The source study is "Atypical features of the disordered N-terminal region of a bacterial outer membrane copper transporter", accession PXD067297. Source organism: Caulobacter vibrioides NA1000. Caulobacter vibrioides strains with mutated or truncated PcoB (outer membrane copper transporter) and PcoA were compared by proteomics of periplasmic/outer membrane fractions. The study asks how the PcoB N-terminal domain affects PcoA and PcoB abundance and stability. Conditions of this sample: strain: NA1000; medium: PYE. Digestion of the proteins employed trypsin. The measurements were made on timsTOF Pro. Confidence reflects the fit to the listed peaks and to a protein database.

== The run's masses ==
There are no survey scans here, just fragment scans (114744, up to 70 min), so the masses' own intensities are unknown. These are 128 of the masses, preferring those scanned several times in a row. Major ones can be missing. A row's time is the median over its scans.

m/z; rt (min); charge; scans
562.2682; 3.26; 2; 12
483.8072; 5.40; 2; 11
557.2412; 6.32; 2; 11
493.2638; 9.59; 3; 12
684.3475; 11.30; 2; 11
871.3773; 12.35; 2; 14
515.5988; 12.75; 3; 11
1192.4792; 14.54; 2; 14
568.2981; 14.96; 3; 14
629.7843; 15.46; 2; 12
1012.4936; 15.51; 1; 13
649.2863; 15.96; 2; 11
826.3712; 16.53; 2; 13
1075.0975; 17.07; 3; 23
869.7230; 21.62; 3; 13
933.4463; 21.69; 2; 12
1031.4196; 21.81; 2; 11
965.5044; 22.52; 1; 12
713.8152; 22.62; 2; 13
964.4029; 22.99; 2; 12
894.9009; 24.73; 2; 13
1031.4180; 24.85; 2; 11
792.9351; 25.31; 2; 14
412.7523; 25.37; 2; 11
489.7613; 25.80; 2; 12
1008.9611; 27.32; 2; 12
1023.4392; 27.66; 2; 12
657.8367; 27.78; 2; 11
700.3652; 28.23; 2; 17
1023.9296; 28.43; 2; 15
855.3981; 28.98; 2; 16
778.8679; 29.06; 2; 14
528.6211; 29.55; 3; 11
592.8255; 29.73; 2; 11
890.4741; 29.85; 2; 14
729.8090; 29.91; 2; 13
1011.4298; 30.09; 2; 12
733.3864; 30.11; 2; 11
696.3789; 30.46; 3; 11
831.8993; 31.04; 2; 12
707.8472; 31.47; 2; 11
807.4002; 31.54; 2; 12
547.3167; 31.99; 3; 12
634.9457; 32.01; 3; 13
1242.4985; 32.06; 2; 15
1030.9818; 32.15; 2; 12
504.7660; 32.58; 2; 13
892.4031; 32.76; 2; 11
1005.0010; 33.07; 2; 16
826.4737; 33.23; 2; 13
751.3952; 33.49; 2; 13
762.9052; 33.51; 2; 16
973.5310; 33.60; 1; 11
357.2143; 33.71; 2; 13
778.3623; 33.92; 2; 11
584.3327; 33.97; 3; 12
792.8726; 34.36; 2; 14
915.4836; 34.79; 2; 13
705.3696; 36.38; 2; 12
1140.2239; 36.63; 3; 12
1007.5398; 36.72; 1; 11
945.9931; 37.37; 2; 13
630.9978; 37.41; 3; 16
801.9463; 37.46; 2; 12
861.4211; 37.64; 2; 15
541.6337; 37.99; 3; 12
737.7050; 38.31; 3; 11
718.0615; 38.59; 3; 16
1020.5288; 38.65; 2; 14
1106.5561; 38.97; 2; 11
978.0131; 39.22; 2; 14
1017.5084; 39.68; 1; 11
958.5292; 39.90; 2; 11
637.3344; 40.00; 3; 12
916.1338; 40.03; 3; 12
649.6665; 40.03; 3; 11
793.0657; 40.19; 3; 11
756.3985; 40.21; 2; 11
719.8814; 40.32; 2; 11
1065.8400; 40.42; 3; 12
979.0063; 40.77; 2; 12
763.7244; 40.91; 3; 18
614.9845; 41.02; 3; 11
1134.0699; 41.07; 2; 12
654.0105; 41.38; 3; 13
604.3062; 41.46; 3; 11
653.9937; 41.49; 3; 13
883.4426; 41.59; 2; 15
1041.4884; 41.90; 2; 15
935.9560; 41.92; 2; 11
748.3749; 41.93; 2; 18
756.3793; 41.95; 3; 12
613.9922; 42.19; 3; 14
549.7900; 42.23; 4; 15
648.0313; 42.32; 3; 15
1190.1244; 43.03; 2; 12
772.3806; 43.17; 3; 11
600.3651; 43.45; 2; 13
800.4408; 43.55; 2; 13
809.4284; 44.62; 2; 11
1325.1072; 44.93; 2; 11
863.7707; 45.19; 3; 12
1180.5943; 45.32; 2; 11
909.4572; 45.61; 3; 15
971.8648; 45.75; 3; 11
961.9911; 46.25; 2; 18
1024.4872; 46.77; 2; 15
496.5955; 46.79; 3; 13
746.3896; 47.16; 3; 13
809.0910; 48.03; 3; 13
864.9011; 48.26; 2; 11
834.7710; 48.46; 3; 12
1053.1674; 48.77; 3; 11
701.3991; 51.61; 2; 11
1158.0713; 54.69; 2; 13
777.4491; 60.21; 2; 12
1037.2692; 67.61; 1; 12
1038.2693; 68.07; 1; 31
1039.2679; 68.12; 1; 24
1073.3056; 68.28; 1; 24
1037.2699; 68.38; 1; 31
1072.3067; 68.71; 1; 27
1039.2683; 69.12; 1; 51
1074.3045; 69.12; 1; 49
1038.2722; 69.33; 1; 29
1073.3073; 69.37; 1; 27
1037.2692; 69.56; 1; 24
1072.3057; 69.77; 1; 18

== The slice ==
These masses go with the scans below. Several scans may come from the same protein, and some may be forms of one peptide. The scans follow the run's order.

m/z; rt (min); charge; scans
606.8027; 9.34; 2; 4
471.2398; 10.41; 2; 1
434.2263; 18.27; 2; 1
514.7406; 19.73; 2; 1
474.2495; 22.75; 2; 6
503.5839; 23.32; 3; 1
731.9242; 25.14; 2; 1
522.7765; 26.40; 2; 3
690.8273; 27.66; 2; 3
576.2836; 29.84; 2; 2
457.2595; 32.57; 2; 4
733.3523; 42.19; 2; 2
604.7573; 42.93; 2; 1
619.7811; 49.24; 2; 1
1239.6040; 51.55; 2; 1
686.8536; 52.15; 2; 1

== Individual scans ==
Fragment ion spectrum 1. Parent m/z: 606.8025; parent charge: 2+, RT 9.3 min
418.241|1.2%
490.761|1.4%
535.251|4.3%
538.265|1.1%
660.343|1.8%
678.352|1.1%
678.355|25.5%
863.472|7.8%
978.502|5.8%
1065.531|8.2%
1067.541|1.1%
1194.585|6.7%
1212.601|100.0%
Identified fragments: y3 = 418.24, y5 = 678.36, y7 = 863.47, y8 = 978.50, y9 = 1065.53, b5 = 535.25, y5-H2O = 660.34, precursor = 1212.60
Proposed peptide: FSDGKPYKDR
Certainty: very high

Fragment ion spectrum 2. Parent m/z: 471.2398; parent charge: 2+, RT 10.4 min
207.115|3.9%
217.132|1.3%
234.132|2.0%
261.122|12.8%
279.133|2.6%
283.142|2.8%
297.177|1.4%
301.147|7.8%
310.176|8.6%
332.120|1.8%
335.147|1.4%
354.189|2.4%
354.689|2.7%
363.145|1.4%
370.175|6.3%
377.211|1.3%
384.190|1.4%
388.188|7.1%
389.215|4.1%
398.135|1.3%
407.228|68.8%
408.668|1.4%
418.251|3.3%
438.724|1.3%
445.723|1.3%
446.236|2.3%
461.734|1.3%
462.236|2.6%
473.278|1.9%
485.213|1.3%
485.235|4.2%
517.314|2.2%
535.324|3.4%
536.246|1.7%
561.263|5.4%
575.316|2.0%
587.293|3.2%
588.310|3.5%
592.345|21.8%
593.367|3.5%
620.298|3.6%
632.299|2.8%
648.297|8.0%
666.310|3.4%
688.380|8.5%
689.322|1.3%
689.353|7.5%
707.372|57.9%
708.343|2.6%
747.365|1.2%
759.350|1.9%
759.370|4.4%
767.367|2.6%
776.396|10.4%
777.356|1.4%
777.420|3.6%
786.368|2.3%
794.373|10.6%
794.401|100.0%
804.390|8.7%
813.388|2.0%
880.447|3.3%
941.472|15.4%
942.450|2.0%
Relative to scan 1, the neutral mass is about 271.13 Da lighter. Shifted by that mass: that scan's y5 to 407.23 (y3 here), y7 to 592.35 (y5 here), y8 to 707.37 (y6 here), y9 to 794.40 (y7 here).
Identified fragments: y2 = 310.18, y3 = 407.23, y4 = 535.32, y5 = 592.35, y6 = 707.37, y6++ = 354.19, y7 = 794.40, b6 = 632.30, y3-H2O = 389.22, y4-H2O = 517.31, y5-NH3 = 575.32, y7-H2O = 776.40, b3-H2O = 332.12, b7-H2O = 777.36, a2 = 207.12, precursor-H2O++ = 462.24, precursor = 941.47, int(PY) = 261.12, int(GKPY) = 446.24
Proposed peptide: FSDGKPYK
Certainty: very high

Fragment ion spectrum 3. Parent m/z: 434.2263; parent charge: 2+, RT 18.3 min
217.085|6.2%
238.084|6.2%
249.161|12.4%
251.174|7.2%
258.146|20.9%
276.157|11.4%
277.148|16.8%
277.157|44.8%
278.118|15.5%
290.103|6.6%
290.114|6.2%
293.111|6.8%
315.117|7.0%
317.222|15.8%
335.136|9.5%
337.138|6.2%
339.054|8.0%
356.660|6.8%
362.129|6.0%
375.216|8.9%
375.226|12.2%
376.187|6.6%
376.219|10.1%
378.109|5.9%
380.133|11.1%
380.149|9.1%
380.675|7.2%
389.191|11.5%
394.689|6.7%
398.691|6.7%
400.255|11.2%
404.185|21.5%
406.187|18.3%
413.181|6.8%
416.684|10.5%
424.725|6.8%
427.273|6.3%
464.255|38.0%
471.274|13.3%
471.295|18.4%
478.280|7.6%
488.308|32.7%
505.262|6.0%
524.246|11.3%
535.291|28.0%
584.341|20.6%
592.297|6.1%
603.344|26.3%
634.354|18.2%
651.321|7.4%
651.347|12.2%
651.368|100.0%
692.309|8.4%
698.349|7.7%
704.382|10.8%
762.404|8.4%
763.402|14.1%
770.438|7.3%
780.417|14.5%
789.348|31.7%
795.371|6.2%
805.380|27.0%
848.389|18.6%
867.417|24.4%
Identified fragments: y2 = 276.16, y3 = 375.23, y4 = 488.31, y5 = 651.37, y6 = 780.42, b2 = 217.09, b3 = 380.15, b5 = 592.30, y2-H2O = 258.15, y4-NH3 = 471.27, y5-NH3 = 634.35, y6-H2O = 762.40, y6-NH3 = 763.40, b3-H2O = 362.13
Proposed peptide: SEYLVEK
Certainty: very high
Another precursor seems to contribute: GNYAM(ox)GLK [z=2] - y3 = 317.22, b3 = 335.14, y4 = 464.26, y5 = 535.29

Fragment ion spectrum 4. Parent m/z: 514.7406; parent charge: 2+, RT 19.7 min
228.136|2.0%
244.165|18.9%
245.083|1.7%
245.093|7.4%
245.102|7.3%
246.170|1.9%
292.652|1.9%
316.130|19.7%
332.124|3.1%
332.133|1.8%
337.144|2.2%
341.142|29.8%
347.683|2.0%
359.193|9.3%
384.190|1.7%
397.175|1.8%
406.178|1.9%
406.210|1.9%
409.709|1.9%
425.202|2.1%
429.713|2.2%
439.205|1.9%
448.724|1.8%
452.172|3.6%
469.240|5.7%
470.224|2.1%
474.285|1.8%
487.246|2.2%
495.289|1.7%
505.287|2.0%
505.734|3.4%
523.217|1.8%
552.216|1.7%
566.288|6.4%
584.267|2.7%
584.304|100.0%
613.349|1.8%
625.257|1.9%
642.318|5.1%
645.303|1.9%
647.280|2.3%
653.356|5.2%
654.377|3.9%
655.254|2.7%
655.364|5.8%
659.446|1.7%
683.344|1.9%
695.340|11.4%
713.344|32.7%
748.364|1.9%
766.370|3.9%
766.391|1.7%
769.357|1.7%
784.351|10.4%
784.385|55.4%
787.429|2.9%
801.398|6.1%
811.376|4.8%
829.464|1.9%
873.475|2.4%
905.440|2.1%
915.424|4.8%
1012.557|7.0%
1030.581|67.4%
Identified fragments: y2 = 244.17, y3 = 359.19, y4 = 487.25, y5 = 584.30, y5++ = 292.65, y6 = 713.34, y7 = 784.39, y8 = 915.42, b2 = 245.09, b3 = 316.13, y4-H2O = 469.24, y4-NH3 = 470.22, y5-H2O = 566.29, y6-H2O = 695.34, y7-H2O = 766.37, precursor-H2O++ = 505.73, int(MAE) = 332.12, int(PQD) = 341.14
Proposed peptide: (ac)-AMAEPQDPK
Certainty: very high

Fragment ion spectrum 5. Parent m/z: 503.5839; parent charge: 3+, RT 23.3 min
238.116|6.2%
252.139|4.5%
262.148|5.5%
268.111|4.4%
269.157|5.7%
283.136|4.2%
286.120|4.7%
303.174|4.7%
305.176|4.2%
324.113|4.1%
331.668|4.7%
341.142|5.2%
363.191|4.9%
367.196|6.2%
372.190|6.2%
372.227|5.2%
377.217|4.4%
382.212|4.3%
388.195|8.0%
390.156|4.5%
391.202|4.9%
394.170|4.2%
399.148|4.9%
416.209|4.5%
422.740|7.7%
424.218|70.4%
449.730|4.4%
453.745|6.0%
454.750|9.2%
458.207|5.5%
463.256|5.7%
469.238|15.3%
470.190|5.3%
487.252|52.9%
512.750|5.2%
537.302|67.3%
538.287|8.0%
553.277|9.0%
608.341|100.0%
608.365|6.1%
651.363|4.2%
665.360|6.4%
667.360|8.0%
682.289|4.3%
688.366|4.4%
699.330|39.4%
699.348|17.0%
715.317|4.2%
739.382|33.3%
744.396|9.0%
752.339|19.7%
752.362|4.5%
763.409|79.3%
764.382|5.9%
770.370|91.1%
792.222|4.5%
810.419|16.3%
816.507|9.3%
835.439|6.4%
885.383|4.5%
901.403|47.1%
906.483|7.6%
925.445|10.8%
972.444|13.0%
Identified fragments: y3 = 367.20, y4 = 424.22, y5 = 537.30, y5++ = 269.16, y6 = 608.34, y7 = 739.38, y8 = 810.42, y9 = 925.45, b5 = 487.25, b7 = 699.33, b8 = 770.37, b9 = 901.40, b10 = 972.44, b5-H2O = 469.24, b8-H2O = 752.36, int(GEPD) = 399.15
Proposed peptide: KATGEPDAMAIGYGK
Certainty: very high

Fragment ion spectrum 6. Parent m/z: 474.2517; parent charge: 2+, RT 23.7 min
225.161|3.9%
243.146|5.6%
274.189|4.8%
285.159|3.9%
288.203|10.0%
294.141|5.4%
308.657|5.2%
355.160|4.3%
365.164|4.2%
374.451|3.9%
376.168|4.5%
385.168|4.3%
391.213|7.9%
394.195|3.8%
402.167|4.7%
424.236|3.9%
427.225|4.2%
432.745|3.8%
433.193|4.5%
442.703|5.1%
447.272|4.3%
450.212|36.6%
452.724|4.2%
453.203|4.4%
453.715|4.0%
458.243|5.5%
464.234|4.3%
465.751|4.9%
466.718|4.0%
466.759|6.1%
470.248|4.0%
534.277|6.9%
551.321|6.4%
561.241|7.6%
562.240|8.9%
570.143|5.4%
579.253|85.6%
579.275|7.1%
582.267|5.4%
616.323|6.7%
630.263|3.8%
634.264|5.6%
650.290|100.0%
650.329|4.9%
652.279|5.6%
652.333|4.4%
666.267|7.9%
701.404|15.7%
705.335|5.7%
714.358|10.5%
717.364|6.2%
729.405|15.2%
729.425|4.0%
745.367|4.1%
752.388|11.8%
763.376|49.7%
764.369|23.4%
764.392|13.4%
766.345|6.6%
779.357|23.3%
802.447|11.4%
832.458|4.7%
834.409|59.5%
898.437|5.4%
Identified fragments: y4 = 450.21, y5 = 579.25, y6 = 650.29, y7 = 763.38, y8 = 834.41, y3-NH3 = 376.17, y5-H2O = 561.24, y7-H2O = 745.37
Proposed peptide: IALAEGSMR
Certainty: very high

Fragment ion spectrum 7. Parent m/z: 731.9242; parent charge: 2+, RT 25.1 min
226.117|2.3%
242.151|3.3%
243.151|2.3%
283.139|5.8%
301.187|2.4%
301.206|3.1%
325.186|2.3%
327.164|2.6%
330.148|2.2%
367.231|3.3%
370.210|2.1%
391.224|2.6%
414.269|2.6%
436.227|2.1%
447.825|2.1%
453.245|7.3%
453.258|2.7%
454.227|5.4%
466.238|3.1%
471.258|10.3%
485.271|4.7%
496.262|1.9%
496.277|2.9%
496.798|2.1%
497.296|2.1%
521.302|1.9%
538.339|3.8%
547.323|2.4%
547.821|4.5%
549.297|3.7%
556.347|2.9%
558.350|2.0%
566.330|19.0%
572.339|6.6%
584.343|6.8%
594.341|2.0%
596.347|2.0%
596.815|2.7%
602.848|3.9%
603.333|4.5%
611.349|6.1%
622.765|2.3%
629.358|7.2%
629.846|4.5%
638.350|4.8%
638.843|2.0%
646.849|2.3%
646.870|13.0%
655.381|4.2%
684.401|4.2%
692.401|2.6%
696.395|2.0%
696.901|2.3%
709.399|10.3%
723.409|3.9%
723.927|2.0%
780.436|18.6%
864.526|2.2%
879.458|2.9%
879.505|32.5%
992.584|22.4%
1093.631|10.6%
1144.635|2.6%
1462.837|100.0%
Identified fragments: y3 = 301.19, y4 = 414.27, y6 = 572.34, y7 = 709.40, y8 = 780.44, y9 = 879.51, y10 = 992.58, y10++ = 496.80, y11 = 1093.63, y11++ = 547.32, y12++ = 611.35, y13++ = 646.87, y14++ = 696.40, b3 = 242.15, b4 = 370.21, b5 = 471.26, b6 = 584.34, y12-NH3++ = 602.85, y13-NH3++ = 638.35, b5-H2O = 453.25, b5-NH3 = 454.23, b6-H2O = 566.33, b12-H2O = 1144.64, a6 = 556.35, precursor-NH3++ = 723.41, precursor = 1462.84, y10++ 13C = 497.30, y14++ 13C = 696.90
Proposed peptide: AVAQTIVAHGTLGPK
Certainty: very high

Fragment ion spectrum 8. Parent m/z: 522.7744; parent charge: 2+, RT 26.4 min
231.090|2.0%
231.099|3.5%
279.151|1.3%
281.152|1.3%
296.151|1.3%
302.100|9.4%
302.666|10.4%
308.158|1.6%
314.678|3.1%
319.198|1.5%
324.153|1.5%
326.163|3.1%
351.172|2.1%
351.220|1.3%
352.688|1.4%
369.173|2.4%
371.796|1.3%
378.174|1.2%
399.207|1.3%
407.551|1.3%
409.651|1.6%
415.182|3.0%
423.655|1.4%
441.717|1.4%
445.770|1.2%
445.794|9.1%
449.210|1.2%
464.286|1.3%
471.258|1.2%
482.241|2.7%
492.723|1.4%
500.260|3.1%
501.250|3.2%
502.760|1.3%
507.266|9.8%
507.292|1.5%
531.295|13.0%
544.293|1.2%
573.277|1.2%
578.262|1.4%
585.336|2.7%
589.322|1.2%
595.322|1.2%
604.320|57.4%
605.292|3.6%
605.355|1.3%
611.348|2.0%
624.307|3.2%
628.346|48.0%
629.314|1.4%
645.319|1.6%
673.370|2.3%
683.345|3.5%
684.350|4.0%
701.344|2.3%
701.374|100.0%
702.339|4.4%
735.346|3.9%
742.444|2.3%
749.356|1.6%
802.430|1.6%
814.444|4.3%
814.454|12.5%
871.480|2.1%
Identified fragments: y4 = 507.27, y5 = 604.32, y5++ = 302.67, y6 = 701.37, y7 = 814.45, b2 = 231.10, y6-NH3 = 684.35
Proposed peptide: ETLPPGFQR
Certainty: high

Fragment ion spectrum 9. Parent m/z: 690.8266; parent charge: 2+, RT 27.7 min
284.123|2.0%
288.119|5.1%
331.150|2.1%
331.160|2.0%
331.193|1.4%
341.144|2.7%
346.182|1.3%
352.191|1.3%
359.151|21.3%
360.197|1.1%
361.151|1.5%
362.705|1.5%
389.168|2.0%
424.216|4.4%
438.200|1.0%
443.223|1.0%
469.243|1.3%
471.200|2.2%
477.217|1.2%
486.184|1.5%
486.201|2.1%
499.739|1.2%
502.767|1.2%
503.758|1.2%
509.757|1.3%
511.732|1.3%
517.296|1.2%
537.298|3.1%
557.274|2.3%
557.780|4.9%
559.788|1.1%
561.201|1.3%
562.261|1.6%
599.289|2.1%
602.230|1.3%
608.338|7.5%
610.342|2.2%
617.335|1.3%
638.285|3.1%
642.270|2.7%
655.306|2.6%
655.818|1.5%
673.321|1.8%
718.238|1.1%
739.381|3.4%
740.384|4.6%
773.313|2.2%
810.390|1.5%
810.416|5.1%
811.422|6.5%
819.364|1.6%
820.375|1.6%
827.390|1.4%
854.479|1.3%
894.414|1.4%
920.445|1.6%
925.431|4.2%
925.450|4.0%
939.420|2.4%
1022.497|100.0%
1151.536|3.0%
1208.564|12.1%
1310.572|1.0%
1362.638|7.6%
Against scan 5, this peptide measures about 128.09 Da lighter. Recurring here: scan 5's y4, y5, y6, y7, y8 and y9. Shifted by that mass: that scan's b8 to 642.27 (b7 here), b9 to 773.31 (b8 here).
Identified fragments: y4 = 424.22, y5 = 537.30, y6 = 608.34, y7 = 739.38, y8 = 810.42, y9 = 925.45, y10 = 1022.50, y11 = 1151.54, y12 = 1208.56, y13++ = 655.31, b4 = 359.15, b7 = 642.27, b8 = 773.31, b4-H2O = 341.14, b5-H2O = 438.20, b10-H2O = 939.42, a4 = 331.16, int(GEP) = 284.12, int(TGE) = 288.12, int(PDAMA) = 486.20
Proposed peptide: ATGEPDAMAIGYGK
Certainty: very high

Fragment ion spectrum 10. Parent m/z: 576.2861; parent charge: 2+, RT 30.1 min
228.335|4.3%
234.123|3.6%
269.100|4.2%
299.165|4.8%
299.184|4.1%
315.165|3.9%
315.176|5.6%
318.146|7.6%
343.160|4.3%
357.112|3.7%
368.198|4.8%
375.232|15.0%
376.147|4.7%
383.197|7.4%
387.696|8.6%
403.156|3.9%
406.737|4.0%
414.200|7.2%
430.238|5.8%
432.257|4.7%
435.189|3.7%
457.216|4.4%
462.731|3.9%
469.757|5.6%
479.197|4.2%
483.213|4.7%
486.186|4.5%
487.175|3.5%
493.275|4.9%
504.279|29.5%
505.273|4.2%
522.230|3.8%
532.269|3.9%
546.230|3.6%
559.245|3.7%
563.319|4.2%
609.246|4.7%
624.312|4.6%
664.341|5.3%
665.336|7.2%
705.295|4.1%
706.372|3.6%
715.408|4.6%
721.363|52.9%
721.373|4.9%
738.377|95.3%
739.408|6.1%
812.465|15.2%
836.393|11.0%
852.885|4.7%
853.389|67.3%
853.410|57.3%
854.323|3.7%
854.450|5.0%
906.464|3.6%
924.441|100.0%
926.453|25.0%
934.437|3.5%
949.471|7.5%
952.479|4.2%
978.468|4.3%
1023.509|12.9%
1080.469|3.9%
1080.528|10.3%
Identified fragments: y3 = 375.23, y4 = 504.28, y6 = 738.38, y7 = 853.41, y8 = 924.44, y8++ = 462.73, y9 = 1023.51, y10 = 1080.53, b4 = 299.17, b5 = 414.20, y6-NH3 = 721.36, y7-NH3 = 836.39, b6-H2O = 559.25, int(GVAD) = 343.16
Proposed peptide: AGVADYAESLR
Certainty: very high

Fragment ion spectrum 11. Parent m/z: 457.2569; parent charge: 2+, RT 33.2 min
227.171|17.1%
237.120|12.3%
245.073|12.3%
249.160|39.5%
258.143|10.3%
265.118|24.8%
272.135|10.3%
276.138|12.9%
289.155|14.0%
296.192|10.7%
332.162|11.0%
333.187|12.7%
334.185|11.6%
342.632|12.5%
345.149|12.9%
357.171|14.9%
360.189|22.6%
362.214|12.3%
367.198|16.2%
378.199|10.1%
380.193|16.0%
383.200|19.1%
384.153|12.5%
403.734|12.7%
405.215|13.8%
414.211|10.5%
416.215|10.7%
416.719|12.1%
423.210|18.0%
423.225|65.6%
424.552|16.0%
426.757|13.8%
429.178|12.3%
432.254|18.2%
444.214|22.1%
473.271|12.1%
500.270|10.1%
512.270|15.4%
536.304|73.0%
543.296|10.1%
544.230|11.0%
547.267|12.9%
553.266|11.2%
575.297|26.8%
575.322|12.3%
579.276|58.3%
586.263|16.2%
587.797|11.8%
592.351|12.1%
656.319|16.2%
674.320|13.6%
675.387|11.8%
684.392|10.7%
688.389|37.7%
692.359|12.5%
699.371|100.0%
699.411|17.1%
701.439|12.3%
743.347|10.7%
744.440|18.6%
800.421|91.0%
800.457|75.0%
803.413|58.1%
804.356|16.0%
Identified fragments: y3 = 423.23, y4 = 536.30, y5 = 699.37, y6 = 800.42, b3 = 378.20, y2-H2O = 258.14, y3-H2O = 405.22, b3-H2O = 360.19, b4-H2O = 473.27, int(YIFE) = 553.27
Proposed peptide: LTYIFEK
Certainty: moderate

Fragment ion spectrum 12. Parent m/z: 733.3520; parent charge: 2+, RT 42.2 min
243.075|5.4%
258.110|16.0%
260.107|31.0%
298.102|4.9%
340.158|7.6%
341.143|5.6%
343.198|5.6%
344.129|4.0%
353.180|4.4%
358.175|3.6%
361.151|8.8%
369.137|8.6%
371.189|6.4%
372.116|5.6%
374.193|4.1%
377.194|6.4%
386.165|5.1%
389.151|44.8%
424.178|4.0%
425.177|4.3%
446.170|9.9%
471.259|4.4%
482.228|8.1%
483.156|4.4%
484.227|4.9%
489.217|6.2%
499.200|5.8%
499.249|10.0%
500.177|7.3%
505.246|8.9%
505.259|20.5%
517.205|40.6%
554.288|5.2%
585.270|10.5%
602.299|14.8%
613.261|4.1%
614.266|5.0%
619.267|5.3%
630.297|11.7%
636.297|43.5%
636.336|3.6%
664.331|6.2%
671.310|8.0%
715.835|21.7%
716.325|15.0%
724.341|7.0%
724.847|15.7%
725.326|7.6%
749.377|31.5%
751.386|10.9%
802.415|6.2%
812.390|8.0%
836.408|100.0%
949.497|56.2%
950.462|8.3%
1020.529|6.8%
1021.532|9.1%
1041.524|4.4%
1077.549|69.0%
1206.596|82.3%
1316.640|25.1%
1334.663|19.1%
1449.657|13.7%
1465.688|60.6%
Identified fragments: y3 = 377.19, y4 = 505.26, y5 = 636.30, y6 = 749.38, y7 = 836.41, y8 = 949.50, y9 = 1020.53, y10 = 1077.55, y11 = 1206.60, y12 = 1334.66, b2 = 260.11, b3 = 389.15, b4 = 446.17, b5 = 517.21, b6 = 630.30, y5-NH3 = 619.27, y12-H2O = 1316.64, b2-NH3 = 243.08, b3-NH3 = 372.12, b5-H2O = 499.20, b5-NH3 = 500.18, b6-NH3 = 613.26, b8-H2O = 812.39, a3 = 361.15, a6 = 602.30, precursor-H2O++ = 724.34, precursor-NH3++ = 724.85, precursor = 1465.69, int(QE) = 258.11, int(QEGA) = 386.17
Proposed peptide: MQEGALSLMQMAR
Certainty: very high

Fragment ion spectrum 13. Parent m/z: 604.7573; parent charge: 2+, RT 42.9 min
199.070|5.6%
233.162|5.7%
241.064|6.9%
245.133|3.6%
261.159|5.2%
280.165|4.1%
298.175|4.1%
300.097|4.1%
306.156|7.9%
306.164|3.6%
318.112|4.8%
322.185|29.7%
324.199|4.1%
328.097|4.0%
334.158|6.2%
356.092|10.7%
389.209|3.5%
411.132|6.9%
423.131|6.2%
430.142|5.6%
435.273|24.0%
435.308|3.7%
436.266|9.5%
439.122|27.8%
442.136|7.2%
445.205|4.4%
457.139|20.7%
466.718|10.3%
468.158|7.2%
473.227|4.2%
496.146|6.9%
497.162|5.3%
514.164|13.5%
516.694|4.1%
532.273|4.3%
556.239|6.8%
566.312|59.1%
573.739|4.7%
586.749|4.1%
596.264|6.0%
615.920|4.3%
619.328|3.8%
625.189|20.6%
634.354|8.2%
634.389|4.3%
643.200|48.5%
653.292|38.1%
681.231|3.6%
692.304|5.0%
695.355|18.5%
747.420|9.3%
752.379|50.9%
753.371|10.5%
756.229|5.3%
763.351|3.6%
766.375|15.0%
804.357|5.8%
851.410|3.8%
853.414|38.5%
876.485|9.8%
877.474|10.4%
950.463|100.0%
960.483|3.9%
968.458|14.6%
Identified fragments: y2 = 322.19, y3 = 435.27, y4 = 566.31, y5 = 695.36, y6 = 752.38, y7 = 853.41, y8 = 968.46, b2 = 241.06, b3 = 356.09, b4 = 457.14, b5 = 514.16, b6 = 643.20, b4-H2O = 439.12, b5-H2O = 496.15, b6-H2O = 625.19, b7-H2O = 756.23, a3 = 328.10, int(MI) = 245.13, int(IF) = 261.16, int(GEM) = 318.11
Proposed peptide: C(pyrocam)PDTGEMIFR
Certainty: moderate

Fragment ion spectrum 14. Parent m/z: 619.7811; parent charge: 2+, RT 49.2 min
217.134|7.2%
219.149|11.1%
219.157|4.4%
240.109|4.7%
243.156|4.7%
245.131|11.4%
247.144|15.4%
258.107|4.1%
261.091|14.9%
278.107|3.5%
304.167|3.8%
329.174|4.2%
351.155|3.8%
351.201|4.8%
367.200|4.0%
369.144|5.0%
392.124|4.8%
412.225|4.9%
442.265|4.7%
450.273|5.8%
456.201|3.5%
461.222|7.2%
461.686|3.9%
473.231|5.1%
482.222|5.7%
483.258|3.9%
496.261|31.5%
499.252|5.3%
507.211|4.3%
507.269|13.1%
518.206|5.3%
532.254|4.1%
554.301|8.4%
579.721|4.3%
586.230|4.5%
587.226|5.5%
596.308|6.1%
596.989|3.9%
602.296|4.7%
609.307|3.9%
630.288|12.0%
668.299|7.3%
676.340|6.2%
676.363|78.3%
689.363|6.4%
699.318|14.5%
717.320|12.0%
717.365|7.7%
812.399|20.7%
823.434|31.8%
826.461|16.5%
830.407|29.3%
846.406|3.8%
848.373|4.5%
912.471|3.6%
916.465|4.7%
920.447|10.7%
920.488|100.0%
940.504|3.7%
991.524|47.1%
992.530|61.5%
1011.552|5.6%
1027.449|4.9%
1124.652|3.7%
Identified fragments: b6 = 630.29, b7 = 717.32, b8 = 830.41, y2-NH3 = 261.09, y3-NH3 = 392.12, b7-H2O = 699.32, b8-H2O = 812.40, a6 = 602.30
Proposed peptide: MQEGALSLMQM
Certainty: moderate

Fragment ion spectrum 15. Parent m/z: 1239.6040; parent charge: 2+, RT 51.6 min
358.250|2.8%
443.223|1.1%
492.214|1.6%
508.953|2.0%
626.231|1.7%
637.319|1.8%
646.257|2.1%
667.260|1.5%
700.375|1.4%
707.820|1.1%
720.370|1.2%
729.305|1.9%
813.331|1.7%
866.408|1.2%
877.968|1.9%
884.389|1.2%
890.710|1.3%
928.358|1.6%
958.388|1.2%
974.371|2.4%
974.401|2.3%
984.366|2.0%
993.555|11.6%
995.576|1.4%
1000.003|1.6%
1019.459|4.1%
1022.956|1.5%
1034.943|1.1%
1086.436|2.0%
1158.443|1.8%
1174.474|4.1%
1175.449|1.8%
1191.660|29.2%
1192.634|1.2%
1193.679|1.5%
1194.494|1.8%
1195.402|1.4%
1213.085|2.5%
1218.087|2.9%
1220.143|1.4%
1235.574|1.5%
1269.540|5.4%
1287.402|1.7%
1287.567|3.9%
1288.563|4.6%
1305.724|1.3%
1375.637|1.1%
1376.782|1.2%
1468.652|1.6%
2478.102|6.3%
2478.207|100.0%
Identified fragments: y6 = 700.38, y9 = 993.56, y11 = 1191.66, b8 = 974.40, b10 = 1174.47, b11 = 1287.57, b11-H2O = 1269.54, b13-NH3 = 1468.65, precursor = 2478.21, int(PPVVED) = 637.32, b11 13C = 1288.56
Proposed peptide: FTFDDGQYEALPTPPVVEDPLK
Certainty: low

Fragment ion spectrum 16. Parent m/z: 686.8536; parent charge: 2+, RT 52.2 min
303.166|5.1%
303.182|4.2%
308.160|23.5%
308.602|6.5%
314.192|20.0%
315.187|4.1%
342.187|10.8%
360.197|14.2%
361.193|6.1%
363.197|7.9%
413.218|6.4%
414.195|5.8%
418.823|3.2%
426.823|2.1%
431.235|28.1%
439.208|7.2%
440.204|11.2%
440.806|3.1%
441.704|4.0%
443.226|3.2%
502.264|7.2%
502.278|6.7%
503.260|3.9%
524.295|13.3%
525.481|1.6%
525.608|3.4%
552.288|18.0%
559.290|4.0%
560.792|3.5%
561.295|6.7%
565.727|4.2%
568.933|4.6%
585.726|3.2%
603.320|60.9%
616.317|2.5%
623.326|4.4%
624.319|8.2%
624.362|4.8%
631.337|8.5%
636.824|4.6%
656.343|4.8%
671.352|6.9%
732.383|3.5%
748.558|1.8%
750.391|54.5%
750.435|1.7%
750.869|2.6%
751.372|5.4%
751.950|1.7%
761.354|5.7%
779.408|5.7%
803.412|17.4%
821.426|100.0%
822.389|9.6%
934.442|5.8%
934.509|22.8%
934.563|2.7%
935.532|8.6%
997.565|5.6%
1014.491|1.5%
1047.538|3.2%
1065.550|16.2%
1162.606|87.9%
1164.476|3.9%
Identified fragments: y3 = 303.18, y4 = 360.20, y5 = 431.24, y6 = 502.28, y7 = 603.32, y8 = 750.39, y9 = 821.43, y10 = 934.51, y11 = 1065.55, y12 = 1162.61, y13++ = 631.34, b3 = 308.16, b4 = 439.21, b5 = 552.29, b6 = 623.33, y4-H2O = 342.19, y8-H2O = 732.38, y9-H2O = 803.41, y11-H2O = 1047.54, int(PMIA) = 413.22
Proposed peptide: (pyro)-QVPMIAFTAAGGAR
Certainty: very high

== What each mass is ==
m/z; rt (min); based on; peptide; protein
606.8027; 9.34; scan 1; FSDGKPYKDR; accD
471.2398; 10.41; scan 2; FSDGKPYK; accD
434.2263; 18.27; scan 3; SEYLVEK; accD
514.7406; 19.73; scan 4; (ac)-AMAEPQDPK; accD
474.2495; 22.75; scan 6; IALAEGSMR; IclR family HTH transcriptional regulator (A0A0H3C8F4)
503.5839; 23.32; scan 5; KATGEPDAMAIGYGK; accD
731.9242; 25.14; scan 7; AVAQTIVAHGTLGPK; Aminotransferase domain protein (A0A0H3CAN4)
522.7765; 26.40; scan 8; ETLPPGFQR; accD
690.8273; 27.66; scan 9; ATGEPDAMAIGYGK; accD
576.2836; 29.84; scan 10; AGVADYAESLR; IclR family HTH transcriptional regulator (A0A0H3C8F4)
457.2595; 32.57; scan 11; LTYIFEK (uncertain); IclR family HTH transcriptional regulator (A0A0H3C8F4), if the peptide is right
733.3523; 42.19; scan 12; MQEGALSLMQMAR; accD
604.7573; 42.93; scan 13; C(pyrocam)PDTGEMIFR (uncertain); accD, if the peptide is right
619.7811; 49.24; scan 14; MQEGALSLMQM (uncertain); accD, if the peptide is right
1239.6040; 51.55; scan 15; FTFDDGQYEALPTPPVVEDPLK (uncertain); accD, if the peptide is right
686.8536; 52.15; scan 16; (pyro)-QVPMIAFTAAGGAR; accD

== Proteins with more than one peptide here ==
- Scans 1, 2, 3, 4, 5, 8, 9, 12 and 16: 9 peptides of Acetyl-coenzyme A carboxylase carboxyl transferase subunit beta (accD, B8H660). These scans cover residues 2-10, 106-115, 121-135, 174-200 and 260-275 of its 307 residues. Scans 13, 14 and 15 may belong here too.
- Scans 6 and 10: 2 peptides of IclR family HTH transcriptional regulator (CCNA_01888, A0A0H3C8F4). These scans cover residues 126-134 and 240-250 of its 257 residues. Scan 11 may belong here too.